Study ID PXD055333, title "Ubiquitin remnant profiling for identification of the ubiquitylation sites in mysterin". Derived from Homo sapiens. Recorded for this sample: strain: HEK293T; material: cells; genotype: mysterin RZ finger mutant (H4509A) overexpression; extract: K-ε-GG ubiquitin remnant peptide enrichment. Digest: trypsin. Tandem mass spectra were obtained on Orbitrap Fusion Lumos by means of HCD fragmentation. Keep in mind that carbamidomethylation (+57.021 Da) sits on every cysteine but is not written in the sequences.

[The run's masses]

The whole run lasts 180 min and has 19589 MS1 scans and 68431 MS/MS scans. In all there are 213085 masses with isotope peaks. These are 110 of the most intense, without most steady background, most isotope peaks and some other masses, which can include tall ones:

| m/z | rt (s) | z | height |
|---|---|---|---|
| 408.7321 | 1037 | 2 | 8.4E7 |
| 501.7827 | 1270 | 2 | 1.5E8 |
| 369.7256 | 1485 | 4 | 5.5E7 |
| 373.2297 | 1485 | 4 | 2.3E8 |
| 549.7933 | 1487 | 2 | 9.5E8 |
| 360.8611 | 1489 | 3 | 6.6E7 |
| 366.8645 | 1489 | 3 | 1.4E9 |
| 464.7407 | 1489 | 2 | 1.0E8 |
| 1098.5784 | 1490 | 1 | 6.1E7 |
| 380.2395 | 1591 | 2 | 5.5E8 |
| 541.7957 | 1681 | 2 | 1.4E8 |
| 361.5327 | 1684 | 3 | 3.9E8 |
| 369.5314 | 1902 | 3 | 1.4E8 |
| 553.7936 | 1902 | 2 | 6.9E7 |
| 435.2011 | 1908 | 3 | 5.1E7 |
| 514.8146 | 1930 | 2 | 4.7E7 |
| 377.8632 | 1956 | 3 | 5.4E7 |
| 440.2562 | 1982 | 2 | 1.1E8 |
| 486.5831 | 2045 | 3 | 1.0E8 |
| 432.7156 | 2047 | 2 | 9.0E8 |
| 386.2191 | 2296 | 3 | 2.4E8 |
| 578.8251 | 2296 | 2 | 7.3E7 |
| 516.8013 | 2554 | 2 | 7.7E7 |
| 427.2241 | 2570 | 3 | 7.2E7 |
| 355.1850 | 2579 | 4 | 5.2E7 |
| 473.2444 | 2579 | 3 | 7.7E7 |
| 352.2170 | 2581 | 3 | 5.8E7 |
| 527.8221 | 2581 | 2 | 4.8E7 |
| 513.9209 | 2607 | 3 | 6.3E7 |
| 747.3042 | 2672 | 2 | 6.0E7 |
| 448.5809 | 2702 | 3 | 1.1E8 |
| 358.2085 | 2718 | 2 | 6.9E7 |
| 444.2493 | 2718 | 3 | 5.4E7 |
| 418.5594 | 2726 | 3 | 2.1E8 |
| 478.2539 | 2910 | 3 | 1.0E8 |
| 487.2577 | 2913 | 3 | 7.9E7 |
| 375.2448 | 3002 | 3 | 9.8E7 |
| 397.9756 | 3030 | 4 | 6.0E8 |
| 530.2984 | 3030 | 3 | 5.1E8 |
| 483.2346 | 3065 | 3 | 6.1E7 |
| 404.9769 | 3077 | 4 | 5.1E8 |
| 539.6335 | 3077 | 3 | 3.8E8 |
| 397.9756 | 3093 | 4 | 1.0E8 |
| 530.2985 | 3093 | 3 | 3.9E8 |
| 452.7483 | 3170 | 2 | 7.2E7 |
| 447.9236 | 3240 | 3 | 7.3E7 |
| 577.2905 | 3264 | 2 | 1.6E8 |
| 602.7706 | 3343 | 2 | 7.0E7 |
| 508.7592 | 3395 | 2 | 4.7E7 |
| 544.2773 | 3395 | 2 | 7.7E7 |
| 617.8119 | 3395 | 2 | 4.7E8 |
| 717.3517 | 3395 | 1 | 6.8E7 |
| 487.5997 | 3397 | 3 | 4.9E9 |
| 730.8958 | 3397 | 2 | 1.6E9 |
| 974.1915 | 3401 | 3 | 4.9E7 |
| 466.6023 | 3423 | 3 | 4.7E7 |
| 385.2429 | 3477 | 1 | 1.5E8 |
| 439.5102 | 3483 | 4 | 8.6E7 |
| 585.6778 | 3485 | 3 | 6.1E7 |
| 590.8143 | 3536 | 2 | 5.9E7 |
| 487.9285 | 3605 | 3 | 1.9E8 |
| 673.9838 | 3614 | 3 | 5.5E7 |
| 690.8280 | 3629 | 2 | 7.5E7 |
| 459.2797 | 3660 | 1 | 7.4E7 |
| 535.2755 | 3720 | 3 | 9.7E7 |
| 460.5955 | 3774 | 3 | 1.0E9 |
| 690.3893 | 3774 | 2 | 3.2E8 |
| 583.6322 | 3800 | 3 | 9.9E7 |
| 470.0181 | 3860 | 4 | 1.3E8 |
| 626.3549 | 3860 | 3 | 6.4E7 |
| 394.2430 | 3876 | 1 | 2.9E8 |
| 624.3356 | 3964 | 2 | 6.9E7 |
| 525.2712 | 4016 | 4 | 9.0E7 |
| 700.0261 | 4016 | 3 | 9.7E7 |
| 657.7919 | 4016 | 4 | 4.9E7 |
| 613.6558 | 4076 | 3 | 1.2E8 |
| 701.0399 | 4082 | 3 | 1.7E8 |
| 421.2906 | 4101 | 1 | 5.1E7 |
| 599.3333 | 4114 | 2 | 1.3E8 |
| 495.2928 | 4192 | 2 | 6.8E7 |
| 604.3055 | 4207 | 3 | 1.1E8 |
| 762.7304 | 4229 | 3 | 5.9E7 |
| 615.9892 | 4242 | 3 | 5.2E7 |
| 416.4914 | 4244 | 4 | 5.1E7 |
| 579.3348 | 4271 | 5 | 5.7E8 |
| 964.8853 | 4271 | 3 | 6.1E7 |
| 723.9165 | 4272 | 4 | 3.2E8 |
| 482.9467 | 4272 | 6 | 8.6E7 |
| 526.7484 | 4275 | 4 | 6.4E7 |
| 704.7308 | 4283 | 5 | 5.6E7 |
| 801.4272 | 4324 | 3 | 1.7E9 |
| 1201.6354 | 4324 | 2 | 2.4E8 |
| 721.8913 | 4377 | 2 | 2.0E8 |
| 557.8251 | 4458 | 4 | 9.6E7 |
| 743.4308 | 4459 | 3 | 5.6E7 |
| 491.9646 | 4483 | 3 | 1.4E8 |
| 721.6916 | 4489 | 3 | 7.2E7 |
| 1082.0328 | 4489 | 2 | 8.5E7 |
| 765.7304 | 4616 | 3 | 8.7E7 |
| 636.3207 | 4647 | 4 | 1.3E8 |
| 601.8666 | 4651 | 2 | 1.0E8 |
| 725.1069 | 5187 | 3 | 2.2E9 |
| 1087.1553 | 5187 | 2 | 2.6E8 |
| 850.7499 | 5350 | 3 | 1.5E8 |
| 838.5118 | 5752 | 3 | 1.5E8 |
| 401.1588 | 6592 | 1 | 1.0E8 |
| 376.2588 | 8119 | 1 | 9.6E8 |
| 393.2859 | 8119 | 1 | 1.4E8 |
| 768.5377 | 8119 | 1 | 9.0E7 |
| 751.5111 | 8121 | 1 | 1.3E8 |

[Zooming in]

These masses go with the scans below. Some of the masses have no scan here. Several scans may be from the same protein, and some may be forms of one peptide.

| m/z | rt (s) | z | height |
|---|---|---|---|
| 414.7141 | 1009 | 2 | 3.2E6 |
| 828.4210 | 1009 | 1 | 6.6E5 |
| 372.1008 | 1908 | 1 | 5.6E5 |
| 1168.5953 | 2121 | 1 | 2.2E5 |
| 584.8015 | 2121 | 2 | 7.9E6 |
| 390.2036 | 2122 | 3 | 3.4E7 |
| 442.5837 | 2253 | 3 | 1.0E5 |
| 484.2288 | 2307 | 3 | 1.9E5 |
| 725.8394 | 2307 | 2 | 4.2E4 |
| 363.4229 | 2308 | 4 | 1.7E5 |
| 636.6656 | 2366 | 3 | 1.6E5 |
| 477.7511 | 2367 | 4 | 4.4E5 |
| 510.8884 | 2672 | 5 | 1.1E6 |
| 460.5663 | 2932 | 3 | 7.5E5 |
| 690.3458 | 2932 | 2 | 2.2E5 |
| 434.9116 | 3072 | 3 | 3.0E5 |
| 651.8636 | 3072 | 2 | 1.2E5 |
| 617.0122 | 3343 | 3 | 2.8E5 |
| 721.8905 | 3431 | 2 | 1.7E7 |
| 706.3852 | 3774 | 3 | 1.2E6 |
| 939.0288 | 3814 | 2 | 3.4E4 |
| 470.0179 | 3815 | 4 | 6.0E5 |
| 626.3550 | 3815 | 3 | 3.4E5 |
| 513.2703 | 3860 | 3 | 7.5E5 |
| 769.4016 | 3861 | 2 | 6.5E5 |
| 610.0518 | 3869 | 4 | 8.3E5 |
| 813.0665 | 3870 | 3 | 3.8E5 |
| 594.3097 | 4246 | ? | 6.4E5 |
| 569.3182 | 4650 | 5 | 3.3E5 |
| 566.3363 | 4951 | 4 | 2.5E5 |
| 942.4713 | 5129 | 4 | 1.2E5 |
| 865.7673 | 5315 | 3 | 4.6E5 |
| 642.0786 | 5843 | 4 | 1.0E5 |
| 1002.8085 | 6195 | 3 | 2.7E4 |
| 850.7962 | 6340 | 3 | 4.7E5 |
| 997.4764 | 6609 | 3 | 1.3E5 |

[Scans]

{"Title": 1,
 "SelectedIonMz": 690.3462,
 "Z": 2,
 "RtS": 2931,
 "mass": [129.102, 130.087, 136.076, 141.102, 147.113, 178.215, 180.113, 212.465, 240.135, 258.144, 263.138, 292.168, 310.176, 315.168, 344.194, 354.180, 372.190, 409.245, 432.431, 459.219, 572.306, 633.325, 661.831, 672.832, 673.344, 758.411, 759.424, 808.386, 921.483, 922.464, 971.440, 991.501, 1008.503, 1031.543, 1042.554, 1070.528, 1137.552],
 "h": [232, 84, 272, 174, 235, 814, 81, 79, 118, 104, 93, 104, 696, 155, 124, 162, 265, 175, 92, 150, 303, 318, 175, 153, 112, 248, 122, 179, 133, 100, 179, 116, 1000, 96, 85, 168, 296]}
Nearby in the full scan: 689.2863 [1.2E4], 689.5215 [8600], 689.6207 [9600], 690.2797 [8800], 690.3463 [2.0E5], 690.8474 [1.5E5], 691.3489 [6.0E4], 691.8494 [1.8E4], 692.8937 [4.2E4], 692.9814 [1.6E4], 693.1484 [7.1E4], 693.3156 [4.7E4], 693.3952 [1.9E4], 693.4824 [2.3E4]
Proposed peptide: K(gg)ESYSVYVYK (confidence 99%)
From: Histone H2B type 1-D (H2BC5, P58876) (or a close relative)
Interpreted peaks: 129.102 = y1-H2O, 130.087 = y1-NH3, 136.076 = Imm-Y, 147.113 = y1, 263.138 = internal-VY, 292.168 = y2-H2O, 310.176 = y2, 344.194 = a2, 354.180 = b2-H2O, 372.190 = b2, 409.245 = y3, 459.219 = b3, 572.306 = y4, 758.411 = y6, 808.386 = b6, 921.483 = y7, 971.440 = b7, 1008.503 = y8, 1070.528 = b8, 1137.552 = y9

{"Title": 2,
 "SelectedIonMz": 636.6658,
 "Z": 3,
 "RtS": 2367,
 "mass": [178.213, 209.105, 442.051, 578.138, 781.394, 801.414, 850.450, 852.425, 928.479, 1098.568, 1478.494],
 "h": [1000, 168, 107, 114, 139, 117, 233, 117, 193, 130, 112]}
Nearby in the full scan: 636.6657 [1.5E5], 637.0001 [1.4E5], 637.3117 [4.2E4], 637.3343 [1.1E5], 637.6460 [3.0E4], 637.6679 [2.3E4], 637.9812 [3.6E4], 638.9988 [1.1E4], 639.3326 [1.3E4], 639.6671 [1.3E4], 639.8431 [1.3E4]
Proposed peptide: HAVSEGTKAVTK(gg)YTSSK (confidence 55%) or none of these (confidence 45%)
From: Histone H2B type 1-D (H2BC5, P58876) (or a close relative), if the peptide is right
Interpreted peaks: 209.105 = b2, 850.450 = y15 2+, 928.479 = y7, 1098.568 = y9

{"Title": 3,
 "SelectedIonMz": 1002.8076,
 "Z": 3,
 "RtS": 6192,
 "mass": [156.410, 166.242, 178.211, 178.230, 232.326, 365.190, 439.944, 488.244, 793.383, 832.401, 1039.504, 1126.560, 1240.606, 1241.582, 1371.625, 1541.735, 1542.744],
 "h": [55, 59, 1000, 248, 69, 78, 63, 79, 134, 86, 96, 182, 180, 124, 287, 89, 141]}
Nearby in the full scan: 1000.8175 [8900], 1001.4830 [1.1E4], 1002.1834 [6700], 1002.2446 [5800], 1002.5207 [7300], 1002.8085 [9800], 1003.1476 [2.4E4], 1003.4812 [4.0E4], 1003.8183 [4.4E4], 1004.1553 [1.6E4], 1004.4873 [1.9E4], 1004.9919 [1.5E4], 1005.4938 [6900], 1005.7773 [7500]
Proposed peptide: (pyro)-QVHPDTGISSK(gg)AM(ox)GIMNSFVNDIFER (confidence 60%) or none of these (confidence 40%)
From: Histone H2B type 1-D (H2BC5, P58876) (or a close relative), if the peptide is right
Interpreted peaks: 488.244 = internal-SSK(gg)A, 793.383 = y6, 1039.504 = y8, 1126.560 = y9, 1240.606 = y10, 1371.625 = y11, 1541.735 = y13, 1542.744 = y13 13C

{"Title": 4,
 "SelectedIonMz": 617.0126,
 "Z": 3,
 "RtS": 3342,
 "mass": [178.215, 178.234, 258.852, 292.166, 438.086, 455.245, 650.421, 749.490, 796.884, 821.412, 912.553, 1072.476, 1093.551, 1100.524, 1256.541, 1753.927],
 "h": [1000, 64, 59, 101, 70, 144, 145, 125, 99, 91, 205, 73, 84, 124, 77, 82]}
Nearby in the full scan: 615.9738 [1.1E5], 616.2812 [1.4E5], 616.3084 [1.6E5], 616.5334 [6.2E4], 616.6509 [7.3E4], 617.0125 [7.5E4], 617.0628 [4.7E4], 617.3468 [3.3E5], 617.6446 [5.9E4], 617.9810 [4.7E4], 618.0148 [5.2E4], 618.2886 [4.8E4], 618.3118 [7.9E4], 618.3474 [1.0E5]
Proposed peptide: SRKESYSVYVYKVLK (confidence 60%) or none of these (confidence 40%)
From: Histone H2B type 1-D (H2BC5, P58876) (or a close relative), if the peptide is right
Interpreted peaks: 650.421 = y5, 749.490 = y6, 912.553 = y7, 1100.524 = b9

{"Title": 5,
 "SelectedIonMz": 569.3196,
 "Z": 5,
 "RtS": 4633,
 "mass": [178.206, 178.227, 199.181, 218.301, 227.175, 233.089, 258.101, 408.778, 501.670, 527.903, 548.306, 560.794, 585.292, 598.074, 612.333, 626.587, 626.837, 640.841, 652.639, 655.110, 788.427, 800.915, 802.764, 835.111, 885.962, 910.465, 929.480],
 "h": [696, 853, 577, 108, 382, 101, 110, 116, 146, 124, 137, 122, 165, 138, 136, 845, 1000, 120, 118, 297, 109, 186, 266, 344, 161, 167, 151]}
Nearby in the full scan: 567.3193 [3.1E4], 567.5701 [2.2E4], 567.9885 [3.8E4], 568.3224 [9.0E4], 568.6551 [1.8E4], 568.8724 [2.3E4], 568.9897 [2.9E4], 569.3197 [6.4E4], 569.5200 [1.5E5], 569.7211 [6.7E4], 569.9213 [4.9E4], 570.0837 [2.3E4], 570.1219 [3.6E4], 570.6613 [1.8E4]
Proposed peptide: LLLPGELAKHAVSEGTKAVTK(gg)YTSSK (confidence 35%) or LLLPGELAKHAVSEGTK(gg)AVTKYTSSK (confidence 20%) or none of these (confidence 45%)
From: Histone H2B type 1-D (H2BC5, P58876) (or a close relative), if the peptide is right
Interpreted peaks (best match): 199.181 = a2, 227.175 = b2, 585.292 = y5, 800.915 = y14 2+, 802.764 = y22 3+, 835.111 = y23 3+, 885.962 = y16 2+, 910.465 = y7-H2O

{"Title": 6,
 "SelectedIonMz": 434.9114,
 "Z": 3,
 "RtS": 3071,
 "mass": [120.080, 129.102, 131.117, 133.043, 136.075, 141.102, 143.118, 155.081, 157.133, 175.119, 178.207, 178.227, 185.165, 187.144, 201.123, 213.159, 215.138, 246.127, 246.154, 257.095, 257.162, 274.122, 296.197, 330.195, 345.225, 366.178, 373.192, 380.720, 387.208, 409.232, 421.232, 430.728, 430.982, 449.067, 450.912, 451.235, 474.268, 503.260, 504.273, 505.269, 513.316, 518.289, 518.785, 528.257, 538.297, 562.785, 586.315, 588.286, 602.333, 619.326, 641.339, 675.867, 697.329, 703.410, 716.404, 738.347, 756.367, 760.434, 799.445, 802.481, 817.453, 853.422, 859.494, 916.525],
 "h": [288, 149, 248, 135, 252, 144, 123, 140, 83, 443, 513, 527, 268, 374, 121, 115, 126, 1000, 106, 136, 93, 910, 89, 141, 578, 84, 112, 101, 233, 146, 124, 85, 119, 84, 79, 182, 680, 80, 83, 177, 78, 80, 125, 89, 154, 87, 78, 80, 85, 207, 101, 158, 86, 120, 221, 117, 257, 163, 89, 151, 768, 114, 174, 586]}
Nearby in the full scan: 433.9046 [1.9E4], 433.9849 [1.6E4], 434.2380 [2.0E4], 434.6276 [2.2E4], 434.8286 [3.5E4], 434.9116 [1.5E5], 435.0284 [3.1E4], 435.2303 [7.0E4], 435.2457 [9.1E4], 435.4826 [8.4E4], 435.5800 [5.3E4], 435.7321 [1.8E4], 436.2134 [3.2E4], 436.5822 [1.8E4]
Proposed peptide: ICIVTK(gg)EGIR (confidence 99%)
From: Proteasome subunit beta type-1 (PSMB1, P20618)
Interpreted peaks: 133.043 = Imm-C(cam), 175.119 = y1, 185.165 = internal-IV-CO, 201.123 = internal-VT, 213.159 = internal-IV, 246.127 = a2, 274.122 = b2, 345.225 = y3, 373.192 = internal-CIV, 387.208 = b3, 409.232 = y6 2+, 474.268 = y4, 586.315 = y9-H2O 2+, 716.404 = y5, 799.445 = y6-H2O, 817.453 = y6, 916.525 = y7

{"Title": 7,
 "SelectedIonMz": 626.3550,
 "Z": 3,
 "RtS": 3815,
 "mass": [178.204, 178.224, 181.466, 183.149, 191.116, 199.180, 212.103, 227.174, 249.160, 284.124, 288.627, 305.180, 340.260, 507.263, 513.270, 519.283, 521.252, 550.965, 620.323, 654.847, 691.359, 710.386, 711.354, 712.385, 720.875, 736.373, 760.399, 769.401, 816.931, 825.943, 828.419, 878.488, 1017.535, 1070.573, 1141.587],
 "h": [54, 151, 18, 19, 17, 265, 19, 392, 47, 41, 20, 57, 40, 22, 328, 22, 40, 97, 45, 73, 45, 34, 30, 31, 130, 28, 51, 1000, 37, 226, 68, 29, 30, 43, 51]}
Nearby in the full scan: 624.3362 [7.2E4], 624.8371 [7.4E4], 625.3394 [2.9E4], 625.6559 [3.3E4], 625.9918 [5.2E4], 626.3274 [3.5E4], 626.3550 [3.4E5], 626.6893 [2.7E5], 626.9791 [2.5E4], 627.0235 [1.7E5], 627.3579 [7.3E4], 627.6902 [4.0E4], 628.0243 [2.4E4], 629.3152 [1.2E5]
Proposed peptide: LLLPGELAK(gg)HAVSEGTK (confidence 99%)
From: Histone H2B type 1-D (H2BC5, P58876) (or a close relative)
Interpreted peaks: 199.180 = a2, 227.174 = b2, 284.124 = internal-PGE, 305.180 = y3, 340.260 = b3, 513.270 = y14 3+, 521.252 = y5, 550.965 = y15 3+, 620.323 = y6, 691.359 = y7, 710.386 = internal-PGELAK(gg), 720.875 = y13 2+, 760.399 = y14-H2O 2+, 769.401 = y14 2+, 816.931 = y15-H2O 2+, 825.943 = y15 2+, 828.419 = y8, 1141.587 = y10

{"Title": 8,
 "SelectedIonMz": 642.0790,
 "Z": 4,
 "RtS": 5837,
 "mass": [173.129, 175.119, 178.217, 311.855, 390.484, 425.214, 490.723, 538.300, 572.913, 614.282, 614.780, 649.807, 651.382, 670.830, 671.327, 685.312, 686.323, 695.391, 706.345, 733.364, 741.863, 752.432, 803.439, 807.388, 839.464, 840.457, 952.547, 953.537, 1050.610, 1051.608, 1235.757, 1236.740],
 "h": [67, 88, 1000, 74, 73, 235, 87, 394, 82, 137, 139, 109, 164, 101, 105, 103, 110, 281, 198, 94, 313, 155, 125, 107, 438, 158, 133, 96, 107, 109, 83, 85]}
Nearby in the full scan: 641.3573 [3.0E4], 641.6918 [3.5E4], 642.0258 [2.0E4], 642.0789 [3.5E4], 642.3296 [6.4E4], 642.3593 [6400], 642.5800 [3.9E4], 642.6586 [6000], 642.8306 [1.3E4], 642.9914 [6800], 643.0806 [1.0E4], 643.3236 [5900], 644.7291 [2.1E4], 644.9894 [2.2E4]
Proposed peptide: HSNNK(gg)AMTTGAIAAMLSTILYSR (confidence 99%)
From: Proteasome subunit beta type-1 (PSMB1, P20618)
Interpreted peaks: 175.119 = y1, 425.214 = y3, 490.723 = b8-H2O 2+, 538.300 = y4, 614.282 = b11 2+, 614.780 = b11 2+ 13C, 651.382 = y5, 670.830 = b12 2+, 671.327 = b12 2+ 13C, 706.345 = b13 2+, 741.863 = b14 2+, 752.432 = y6, 807.388 = b15 2+, 839.464 = y7, 952.547 = y8

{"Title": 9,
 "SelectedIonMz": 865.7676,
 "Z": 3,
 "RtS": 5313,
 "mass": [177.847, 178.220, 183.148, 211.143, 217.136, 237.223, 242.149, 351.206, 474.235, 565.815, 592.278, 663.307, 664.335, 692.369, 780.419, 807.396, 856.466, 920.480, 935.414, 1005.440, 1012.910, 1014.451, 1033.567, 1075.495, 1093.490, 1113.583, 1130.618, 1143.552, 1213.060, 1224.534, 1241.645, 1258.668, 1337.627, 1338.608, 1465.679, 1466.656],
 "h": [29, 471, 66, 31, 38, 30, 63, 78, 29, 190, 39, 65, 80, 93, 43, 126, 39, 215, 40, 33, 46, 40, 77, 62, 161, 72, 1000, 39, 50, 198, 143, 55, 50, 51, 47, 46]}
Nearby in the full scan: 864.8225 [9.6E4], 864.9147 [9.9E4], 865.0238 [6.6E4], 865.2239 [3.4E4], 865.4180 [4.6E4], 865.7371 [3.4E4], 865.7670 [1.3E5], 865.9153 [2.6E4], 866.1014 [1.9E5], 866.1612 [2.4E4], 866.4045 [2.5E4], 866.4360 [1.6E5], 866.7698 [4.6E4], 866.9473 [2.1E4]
Proposed peptide: DSFK(gg)AGGSASAMLQPLLDNQVGFK (confidence 99%)
From: Proteasome subunit beta type-1 (PSMB1, P20618)
Interpreted peaks: 183.148 = internal-PL-CO, 211.143 = internal-PL, 242.149 = internal-LQ, 351.206 = y3, 565.815 = y10 2+, 592.278 = b4, 663.307 = b5, 692.369 = y6, 807.396 = y7, 920.480 = y8, 935.414 = b9, 1005.440 = b10-NH3, 1033.567 = y9, 1075.495 = b11-H2O, 1093.490 = b11, 1113.583 = y10-NH3, 1130.618 = y10, 1224.534 = b12, 1241.645 = y11-NH3, 1258.668 = y11, 1337.627 = b13, 1465.679 = b14

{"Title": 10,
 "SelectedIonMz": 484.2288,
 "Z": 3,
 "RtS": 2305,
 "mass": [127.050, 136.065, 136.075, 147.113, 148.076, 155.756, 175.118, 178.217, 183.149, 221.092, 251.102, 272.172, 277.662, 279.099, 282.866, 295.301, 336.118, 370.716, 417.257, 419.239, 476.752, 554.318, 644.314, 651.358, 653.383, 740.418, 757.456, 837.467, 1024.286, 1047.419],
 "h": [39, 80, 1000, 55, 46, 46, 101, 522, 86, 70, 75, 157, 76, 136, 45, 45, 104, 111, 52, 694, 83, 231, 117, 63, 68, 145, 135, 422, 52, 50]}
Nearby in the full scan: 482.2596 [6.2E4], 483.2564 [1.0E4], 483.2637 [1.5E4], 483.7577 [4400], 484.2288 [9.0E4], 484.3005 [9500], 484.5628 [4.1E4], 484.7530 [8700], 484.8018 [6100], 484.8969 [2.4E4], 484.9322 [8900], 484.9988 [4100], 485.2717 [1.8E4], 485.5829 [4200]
Proposed peptide: YGDYDPSVHK(gg)R (confidence 99%)
From: Merlin (NF2, P35240)
Interpreted peaks: 136.075 = Imm-Y, 175.118 = y1, 221.092 = b2, 251.102 = internal-DY-CO, 277.662 = y3 2+, 279.099 = internal-DY, 336.118 = b3, 370.716 = y5 2+, 417.257 = y2, 419.239 = y6 2+, 476.752 = y7 2+, 554.318 = y3, 644.314 = y10 2+, 653.383 = y4, 740.418 = y5, 837.467 = y6

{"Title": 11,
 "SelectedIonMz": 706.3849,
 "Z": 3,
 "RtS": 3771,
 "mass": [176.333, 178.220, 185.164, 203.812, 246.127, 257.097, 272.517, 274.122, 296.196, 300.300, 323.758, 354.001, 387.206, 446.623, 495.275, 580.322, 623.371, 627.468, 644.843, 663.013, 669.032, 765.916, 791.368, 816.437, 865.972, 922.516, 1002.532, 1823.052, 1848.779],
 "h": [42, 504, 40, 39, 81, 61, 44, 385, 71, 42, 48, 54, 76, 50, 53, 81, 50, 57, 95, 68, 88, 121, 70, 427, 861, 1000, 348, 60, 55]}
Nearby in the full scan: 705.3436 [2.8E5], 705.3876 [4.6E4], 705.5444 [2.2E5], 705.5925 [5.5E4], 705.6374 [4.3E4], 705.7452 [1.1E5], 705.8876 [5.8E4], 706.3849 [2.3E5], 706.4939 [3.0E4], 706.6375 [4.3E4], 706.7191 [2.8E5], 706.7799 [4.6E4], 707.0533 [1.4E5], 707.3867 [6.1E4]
Against scan 6, this peptide measures about 814.42 Da heavier. Shared peaks include that scan's b2 and b3. Shifted by that mass, divided by the ion's charge: scan 6's y6 2+ to 816.437 (y13 2+ here).
Proposed peptide: ICIVTK(gg)EGIREETVSLR (confidence 99%)
From: Proteasome subunit beta type-1 (PSMB1, P20618)
Interpreted peaks: 246.127 = a2, 274.122 = b2, 387.206 = b3, 495.275 = y8 2+, 580.322 = y10 2+, 644.843 = y11 2+, 765.916 = y12 2+, 816.437 = y13 2+, 865.972 = y14 2+, 922.516 = y15 2+, 1002.532 = y16 2+

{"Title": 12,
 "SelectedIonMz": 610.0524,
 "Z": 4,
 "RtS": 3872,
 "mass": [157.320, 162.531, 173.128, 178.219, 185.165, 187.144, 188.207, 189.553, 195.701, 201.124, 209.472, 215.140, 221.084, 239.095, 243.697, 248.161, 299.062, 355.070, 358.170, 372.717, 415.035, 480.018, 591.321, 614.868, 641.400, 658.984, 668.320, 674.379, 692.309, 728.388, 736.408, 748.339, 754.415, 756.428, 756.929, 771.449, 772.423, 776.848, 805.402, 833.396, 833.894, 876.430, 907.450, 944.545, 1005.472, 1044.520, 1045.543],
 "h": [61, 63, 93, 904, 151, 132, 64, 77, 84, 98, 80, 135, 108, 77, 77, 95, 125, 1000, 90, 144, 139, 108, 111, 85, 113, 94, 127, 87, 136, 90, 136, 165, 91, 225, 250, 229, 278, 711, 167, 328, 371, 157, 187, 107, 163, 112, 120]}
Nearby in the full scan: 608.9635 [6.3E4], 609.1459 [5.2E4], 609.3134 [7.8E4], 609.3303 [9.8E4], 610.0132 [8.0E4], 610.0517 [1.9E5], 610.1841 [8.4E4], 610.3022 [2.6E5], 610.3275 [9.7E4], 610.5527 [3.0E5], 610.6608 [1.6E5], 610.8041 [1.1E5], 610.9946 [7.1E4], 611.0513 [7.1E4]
Proposed peptide: LTDK(gg)TVIGCSGFHGDCLTLTK (confidence 90%)
From: Proteasome subunit beta type-1 (PSMB1, P20618)
Interpreted peaks: 187.144 = a2, 215.140 = b2, 248.161 = y2, 668.320 = y12 2+, 748.339 = y13 2+, 754.415 = b6-H2O, 772.423 = b6, 776.848 = y14 2+, 833.396 = y15 2+, 833.894 = y15 2+ 13C, 907.450 = y8, 1044.520 = y9

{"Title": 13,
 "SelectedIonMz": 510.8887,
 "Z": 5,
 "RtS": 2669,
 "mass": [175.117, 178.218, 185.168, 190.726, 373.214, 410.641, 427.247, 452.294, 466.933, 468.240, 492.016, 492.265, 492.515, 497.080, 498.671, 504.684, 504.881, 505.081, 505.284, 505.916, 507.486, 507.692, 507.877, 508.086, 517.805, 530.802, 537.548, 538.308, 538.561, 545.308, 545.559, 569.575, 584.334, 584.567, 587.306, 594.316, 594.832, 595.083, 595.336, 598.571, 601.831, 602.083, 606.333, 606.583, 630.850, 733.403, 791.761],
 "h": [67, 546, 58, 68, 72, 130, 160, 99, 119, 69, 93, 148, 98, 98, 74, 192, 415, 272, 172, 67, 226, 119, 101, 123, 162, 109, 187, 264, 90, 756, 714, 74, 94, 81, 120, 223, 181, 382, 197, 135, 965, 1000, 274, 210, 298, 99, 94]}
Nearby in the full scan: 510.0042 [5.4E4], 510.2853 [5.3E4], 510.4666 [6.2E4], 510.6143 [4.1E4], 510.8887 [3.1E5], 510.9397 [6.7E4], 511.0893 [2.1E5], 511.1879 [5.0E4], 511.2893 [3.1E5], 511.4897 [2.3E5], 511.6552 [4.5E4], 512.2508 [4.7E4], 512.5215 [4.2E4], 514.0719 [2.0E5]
Proposed peptide: unknown

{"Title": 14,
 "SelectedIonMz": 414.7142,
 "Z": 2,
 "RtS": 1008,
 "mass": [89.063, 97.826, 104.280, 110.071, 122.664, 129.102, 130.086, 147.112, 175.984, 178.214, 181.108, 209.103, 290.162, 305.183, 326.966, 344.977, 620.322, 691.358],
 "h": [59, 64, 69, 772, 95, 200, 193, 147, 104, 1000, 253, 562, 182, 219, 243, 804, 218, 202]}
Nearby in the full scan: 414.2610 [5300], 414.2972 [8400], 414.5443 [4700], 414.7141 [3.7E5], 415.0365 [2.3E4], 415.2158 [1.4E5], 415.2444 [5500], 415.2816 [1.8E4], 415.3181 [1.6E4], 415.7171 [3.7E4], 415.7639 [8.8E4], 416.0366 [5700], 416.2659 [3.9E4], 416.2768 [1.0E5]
Compared with scan 7, this peptide measures about 1048.63 Da lighter. Recurring here: that scan's y3, y6 and y7.
Proposed peptide: HAVSEGTK (confidence 98%)
From: Histone H2B type 1-D (H2BC5, P58876) (or a close relative)
Interpreted peaks: 110.071 = Imm-H, 129.102 = y1-H2O, 130.086 = y1-NH3, 147.112 = y1, 181.108 = a2, 209.103 = b2, 290.162 = b3-H2O, 305.183 = y3, 620.322 = y6, 691.358 = y7

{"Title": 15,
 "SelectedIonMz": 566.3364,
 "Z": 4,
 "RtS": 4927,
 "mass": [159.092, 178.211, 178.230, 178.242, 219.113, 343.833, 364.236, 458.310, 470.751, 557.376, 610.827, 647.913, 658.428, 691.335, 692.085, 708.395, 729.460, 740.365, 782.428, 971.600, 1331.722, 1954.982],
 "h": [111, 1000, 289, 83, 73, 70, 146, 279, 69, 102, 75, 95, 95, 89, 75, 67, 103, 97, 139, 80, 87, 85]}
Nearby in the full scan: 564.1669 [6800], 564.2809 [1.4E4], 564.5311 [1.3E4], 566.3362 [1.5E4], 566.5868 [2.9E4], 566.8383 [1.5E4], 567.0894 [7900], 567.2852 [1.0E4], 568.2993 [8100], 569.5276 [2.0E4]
Proposed peptide: LLHPPSHWPLIK(gg)ATVGLIR (confidence 90%)
From: Catenin beta-1 (CTNNB1, P35222)
Interpreted peaks: 159.092 = Imm-W, 364.236 = b3, 458.310 = y4, 557.376 = y5, 647.913 = y11 2+, 658.428 = y6, 729.460 = y7, 782.428 = b7, 971.600 = y8

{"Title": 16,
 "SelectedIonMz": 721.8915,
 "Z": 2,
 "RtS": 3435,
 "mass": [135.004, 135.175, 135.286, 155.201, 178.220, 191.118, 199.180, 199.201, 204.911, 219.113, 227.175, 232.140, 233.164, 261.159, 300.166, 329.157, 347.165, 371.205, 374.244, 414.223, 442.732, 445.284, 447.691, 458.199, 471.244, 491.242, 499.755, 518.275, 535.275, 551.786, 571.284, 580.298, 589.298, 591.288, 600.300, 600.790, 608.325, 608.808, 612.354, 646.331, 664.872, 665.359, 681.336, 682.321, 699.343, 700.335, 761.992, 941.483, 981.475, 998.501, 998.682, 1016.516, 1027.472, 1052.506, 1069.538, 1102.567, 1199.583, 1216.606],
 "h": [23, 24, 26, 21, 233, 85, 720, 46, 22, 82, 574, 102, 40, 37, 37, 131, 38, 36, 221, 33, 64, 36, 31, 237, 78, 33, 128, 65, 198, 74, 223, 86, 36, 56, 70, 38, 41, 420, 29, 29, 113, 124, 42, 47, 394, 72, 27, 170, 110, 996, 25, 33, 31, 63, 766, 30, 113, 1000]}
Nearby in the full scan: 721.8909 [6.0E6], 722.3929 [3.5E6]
Proposed peptide: unassigned

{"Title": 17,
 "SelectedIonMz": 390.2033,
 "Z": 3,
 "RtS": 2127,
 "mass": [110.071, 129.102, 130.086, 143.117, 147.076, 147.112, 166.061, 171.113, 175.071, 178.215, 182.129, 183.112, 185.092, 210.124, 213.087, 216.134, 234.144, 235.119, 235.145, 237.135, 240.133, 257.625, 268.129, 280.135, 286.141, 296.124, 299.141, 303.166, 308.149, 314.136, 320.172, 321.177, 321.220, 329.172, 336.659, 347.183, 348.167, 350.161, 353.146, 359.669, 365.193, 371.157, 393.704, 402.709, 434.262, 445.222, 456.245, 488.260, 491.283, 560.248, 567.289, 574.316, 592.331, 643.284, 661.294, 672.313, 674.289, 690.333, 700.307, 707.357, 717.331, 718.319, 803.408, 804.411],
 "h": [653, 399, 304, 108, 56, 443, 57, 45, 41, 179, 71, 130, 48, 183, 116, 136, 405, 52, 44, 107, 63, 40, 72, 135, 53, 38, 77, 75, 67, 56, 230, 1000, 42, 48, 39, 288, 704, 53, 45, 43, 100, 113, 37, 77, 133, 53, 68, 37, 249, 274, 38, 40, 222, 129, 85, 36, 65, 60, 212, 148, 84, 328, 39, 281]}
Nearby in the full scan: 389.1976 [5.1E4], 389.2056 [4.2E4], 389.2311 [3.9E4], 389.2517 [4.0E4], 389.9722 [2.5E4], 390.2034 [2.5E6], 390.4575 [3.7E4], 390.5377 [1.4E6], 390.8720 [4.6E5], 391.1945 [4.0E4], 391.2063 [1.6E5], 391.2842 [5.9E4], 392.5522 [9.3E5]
Proposed peptide: QVHPDTGISSK (confidence 99%)
From: Histone H2B type 1-D (H2BC5, P58876) (or a close relative)
Interpreted peaks: 110.071 = Imm-H, 129.102 = y1-H2O, 130.086 = y1-NH3, 143.117 = internal-GI-CO, 147.076 = internal-SS-CO, 147.112 = y1, 171.113 = internal-GI, 175.071 = internal-SS, 185.092 = internal-PD-CO, 210.124 = b2-H2O, 213.087 = internal-PD, 216.134 = y2-H2O, 234.144 = y2, 235.119 = internal-HP, 237.135 = internal-VH, 280.135 = b5-H2O 2+, 296.124 = internal-PDT-H2O, 303.166 = y3-H2O, 314.136 = internal-PDT, 321.177 = y3, 347.183 = b3-H2O, 348.167 = b3-NH3, 365.193 = b3, 371.157 = internal-PDTG, 393.704 = y8-H2O 2+, 402.709 = y8 2+, 434.262 = y4, 445.222 = b4-NH3, 491.283 = y5, 560.248 = b5-NH3, 574.316 = y6-H2O, 592.331 = y6, 661.294 = b6-NH3, 690.333 = y7-NH3, 707.357 = y7, 717.331 = b7-H2O, 718.319 = b7-NH3, 804.411 = y8

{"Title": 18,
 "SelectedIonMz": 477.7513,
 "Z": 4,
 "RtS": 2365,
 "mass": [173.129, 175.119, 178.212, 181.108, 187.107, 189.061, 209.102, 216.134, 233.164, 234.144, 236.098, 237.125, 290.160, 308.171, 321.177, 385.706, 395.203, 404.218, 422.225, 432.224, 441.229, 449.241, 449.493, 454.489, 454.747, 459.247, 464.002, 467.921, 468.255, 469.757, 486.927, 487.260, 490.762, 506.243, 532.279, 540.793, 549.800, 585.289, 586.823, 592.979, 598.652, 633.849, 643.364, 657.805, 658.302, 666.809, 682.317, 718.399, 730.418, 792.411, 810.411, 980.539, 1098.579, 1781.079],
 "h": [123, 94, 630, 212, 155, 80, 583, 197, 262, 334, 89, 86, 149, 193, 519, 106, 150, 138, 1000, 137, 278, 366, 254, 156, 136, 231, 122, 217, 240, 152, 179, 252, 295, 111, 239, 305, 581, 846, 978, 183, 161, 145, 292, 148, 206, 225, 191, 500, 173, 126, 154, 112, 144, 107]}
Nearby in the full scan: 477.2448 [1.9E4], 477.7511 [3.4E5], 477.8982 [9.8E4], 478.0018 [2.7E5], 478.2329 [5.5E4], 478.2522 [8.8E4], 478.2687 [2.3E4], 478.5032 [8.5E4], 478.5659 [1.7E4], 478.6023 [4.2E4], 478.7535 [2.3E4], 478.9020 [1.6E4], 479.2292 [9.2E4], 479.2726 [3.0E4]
Proposed peptide: HAVSEGTKAVTK(gg)YTSSK (confidence 99%)
From: Histone H2B type 1-D (H2BC5, P58876) (or a close relative)
Interpreted peaks: 181.108 = a2, 187.107 = internal-VS, 209.102 = b2, 216.134 = y2-H2O, 234.144 = y2, 290.160 = b3-H2O, 308.171 = b3, 321.177 = y3, 395.203 = b4, 404.218 = y4-H2O, 422.225 = y4, 432.224 = b9-H2O 2+, 441.229 = b9 2+, 490.762 = b10 2+, 532.279 = b11-H2O 2+, 540.793 = y9-H2O 2+, 549.800 = y9 2+, 585.289 = y5, 682.317 = b7, 810.411 = b8, 1098.579 = y9

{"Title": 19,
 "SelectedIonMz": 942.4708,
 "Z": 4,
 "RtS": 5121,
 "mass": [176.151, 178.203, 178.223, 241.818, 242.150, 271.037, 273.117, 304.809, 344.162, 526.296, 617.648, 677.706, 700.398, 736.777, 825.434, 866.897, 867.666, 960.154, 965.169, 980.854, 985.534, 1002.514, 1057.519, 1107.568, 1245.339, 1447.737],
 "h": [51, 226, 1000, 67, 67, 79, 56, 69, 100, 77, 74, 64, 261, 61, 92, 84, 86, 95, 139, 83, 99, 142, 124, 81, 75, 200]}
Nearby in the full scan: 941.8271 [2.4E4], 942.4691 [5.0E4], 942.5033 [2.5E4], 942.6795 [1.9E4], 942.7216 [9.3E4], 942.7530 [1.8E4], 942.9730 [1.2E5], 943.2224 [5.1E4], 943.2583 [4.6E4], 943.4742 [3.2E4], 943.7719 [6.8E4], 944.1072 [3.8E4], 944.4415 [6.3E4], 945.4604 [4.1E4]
Proposed peptide: AGGSASAMLQPLLDNQVGFK(gg)NM(ox)QNVEHVPLSLDR (confidence 55%) or AGGSASAM(ox)LQPLLDNQVGFK(gg)NMQNVEHVPLSLDR (confidence 5%) or none of these (confidence 40%)
From: Proteasome subunit beta type-1 (PSMB1, P20618), if the peptide is right
Interpreted peaks (best match): 273.117 = b4, 344.162 = b5, 700.398 = y6, 965.169 = y24 3+, 1057.519 = y17 2+, 1107.568 = b21 2+

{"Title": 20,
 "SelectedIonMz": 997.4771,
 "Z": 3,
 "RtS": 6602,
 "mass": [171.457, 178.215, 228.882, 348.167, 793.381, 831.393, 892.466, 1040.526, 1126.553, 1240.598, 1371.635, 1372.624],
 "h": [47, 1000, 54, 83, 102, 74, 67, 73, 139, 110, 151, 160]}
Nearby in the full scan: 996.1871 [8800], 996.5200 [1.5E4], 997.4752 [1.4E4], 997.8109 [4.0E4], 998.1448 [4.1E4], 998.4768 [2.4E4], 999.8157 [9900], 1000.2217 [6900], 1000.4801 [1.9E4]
Proposed peptide: (pyro)-QVHPDTGISSK(gg)AMGIMNSFVNDIFER (confidence 90%)
From: Histone H2B type 1-D (H2BC5, P58876) (or a close relative)
Interpreted peaks: 348.167 = b3, 793.381 = y6, 831.393 = b8, 1126.553 = y9, 1240.598 = y10, 1371.635 = y11

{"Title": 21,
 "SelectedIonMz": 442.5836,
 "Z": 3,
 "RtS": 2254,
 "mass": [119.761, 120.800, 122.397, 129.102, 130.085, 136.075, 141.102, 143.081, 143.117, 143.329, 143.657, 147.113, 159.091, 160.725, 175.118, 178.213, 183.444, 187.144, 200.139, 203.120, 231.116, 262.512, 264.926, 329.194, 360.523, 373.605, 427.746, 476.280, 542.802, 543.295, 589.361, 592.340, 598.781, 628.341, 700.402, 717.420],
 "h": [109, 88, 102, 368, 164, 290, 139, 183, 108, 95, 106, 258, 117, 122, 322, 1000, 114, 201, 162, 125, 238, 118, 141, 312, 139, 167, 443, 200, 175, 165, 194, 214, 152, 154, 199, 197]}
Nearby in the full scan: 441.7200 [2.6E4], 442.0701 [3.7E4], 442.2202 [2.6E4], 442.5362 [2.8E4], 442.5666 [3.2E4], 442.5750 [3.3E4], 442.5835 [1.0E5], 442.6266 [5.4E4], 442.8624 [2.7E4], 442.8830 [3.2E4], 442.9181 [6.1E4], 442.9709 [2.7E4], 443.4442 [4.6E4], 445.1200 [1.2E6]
Proposed peptide: AAVMVHQLSK(gg)K (confidence 99%)
From: Catenin beta-1 (CTNNB1, P35222)
Interpreted peaks: 129.102 = y1-H2O, 130.085 = y1-NH3, 143.081 = b2, 147.113 = y1, 427.746 = y6 2+, 476.280 = y3, 542.802 = y8 2+, 589.361 = y4, 592.340 = y9 2+, 700.402 = y5-NH3, 717.420 = y5

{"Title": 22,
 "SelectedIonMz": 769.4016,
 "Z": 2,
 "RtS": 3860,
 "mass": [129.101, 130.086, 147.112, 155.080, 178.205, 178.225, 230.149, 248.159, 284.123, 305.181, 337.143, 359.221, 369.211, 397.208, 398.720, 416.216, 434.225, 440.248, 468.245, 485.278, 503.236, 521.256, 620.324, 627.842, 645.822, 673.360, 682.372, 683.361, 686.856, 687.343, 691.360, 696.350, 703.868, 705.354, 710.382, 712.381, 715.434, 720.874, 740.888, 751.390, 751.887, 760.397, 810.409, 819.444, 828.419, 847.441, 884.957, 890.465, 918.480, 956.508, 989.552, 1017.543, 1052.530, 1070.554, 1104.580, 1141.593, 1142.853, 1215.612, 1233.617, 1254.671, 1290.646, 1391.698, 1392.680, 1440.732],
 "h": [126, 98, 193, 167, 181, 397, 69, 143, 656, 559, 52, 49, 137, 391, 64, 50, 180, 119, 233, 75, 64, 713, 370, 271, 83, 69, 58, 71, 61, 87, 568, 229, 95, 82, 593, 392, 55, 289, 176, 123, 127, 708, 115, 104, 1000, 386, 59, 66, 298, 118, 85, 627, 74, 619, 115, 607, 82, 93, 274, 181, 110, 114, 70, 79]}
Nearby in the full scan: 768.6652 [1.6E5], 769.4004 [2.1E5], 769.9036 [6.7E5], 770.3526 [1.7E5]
Relative to scan 7, this peptide measures about 339.25 Da lighter. Shared peaks include that scan's y3, y5, y6, y7, y8, y10 and y13 2+.
Proposed peptide: PGELAK(gg)HAVSEGTK (confidence 99%)
From: Histone H2B type 1-D (H2BC5, P58876) (or a close relative)
Interpreted peaks: 129.101 = y1-H2O, 130.086 = y1-NH3, 147.112 = y1, 155.080 = b2, 230.149 = y2-H2O, 248.159 = y2, 284.123 = b3, 305.181 = y3, 369.211 = a4, 397.208 = b4, 416.216 = y4-H2O, 434.225 = y4, 440.248 = a5, 468.245 = b5, 521.256 = y5, 620.324 = y6, 627.842 = y11 2+, 645.822 = b12 2+, 683.361 = y12-H2O 2+, 687.343 = b13-H2O 2+, 691.360 = y7, 696.350 = b13 2+, 710.382 = b6, 720.874 = y13 2+, 760.397 = precursor-H2O 2+, 810.409 = y8-H2O, 819.444 = a7, 828.419 = y8, 847.441 = b7, 918.480 = b8, 989.552 = a9, 1017.543 = b9, 1070.554 = y9, 1104.580 = b10, 1141.593 = y10, 1215.612 = b11-H2O, 1233.617 = b11, 1254.671 = y11, 1290.646 = b12, 1391.698 = b13, 1440.732 = y13

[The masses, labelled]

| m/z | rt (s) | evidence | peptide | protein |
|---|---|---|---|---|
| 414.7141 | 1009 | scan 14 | HAVSEGTK | H2BC5 (or a close relative) |
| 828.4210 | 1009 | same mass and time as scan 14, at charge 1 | HAVSEGTK | H2BC5 (or a close relative) |
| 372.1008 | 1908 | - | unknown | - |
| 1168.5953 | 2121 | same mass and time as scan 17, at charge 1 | QVHPDTGISSK | H2BC5 (or a close relative) |
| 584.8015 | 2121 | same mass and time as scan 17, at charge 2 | QVHPDTGISSK | H2BC5 (or a close relative) |
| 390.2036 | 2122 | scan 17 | QVHPDTGISSK | H2BC5 (or a close relative) |
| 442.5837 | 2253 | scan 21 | AAVMVHQLSK(gg)K | CTNNB1 |
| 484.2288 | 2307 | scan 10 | YGDYDPSVHK(gg)R | NF2 |
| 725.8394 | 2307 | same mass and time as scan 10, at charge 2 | YGDYDPSVHK(gg)R | NF2 |
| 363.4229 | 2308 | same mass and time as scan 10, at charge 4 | YGDYDPSVHK(gg)R | NF2 |
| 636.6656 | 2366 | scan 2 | HAVSEGTKAVTK(gg)YTSSK (uncertain) | H2BC5 (or a close relative), if the peptide is right |
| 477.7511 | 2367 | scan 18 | HAVSEGTKAVTK(gg)YTSSK | H2BC5 (or a close relative) |
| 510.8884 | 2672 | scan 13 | unknown | - |
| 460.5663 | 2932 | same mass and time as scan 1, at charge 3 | K(gg)ESYSVYVYK | H2BC5 (or a close relative) |
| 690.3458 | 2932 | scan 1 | K(gg)ESYSVYVYK | H2BC5 (or a close relative) |
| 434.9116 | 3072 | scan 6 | ICIVTK(gg)EGIR | PSMB1 |
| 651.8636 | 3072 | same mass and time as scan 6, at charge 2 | ICIVTK(gg)EGIR | PSMB1 |
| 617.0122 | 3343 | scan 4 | SRKESYSVYVYKVLK (uncertain) | H2BC5 (or a close relative), if the peptide is right |
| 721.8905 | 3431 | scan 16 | unknown | - |
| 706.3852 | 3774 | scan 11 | ICIVTK(gg)EGIREETVSLR | PSMB1 |
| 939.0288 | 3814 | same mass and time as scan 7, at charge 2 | LLLPGELAK(gg)HAVSEGTK | H2BC5 (or a close relative) |
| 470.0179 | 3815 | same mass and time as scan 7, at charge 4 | LLLPGELAK(gg)HAVSEGTK | H2BC5 (or a close relative) |
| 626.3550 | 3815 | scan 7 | LLLPGELAK(gg)HAVSEGTK | H2BC5 (or a close relative) |
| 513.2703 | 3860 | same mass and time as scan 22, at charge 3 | PGELAK(gg)HAVSEGTK | H2BC5 (or a close relative) |
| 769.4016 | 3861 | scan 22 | PGELAK(gg)HAVSEGTK | H2BC5 (or a close relative) |
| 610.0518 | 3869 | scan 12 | LTDK(gg)TVIGCSGFHGDCLTLTK | PSMB1 |
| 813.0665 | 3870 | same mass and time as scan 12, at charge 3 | LTDK(gg)TVIGCSGFHGDCLTLTK | PSMB1 |
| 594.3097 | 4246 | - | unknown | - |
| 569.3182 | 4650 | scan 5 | LLLPGELAKHAVSEGTKAVTK(gg)YTSSK (only a guess) | H2BC5 (or a close relative), if the peptide is right |
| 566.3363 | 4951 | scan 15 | LLHPPSHWPLIK(gg)ATVGLIR | CTNNB1 |
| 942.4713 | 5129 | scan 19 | AGGSASAMLQPLLDNQVGFK(gg)NM(ox)QNVEHVPLSLDR (uncertain) | PSMB1, if the peptide is right |
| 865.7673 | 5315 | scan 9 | DSFK(gg)AGGSASAMLQPLLDNQVGFK | PSMB1 |
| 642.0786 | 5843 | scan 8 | HSNNK(gg)AMTTGAIAAMLSTILYSR | PSMB1 |
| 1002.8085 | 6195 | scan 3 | (pyro)-QVHPDTGISSK(gg)AM(ox)GIMNSFVNDIFER (uncertain) | H2BC5 (or a close relative), if the peptide is right |
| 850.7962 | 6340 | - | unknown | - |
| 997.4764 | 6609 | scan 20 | (pyro)-QVHPDTGISSK(gg)AMGIMNSFVNDIFER | H2BC5 (or a close relative) |

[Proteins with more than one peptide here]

- Scans 1, 7, 14, 17, 18, 20 and 22: 7 peptides of Histone H2B type 1-D (H2BC5, P58876). These scans cover residues 35-44, 48-73 and 101-126 of its 126 residues. Each could also come from a close relative. Scans 2, 3, 4 and 5 may belong here too.
- Scans 6, 8, 9, 11 and 12: 5 peptides of Proteasome subunit beta type-1 (PSMB1, P20618). These scans cover residues 74-94, 105-127, 161-184 and 223-239 of its 241 residues. Scan 19 may belong here too.
- Scans 15 and 21: 2 peptides of Catenin beta-1 (CTNNB1, P35222). These scans cover residues 171-181 and 497-515 of its 781 residues.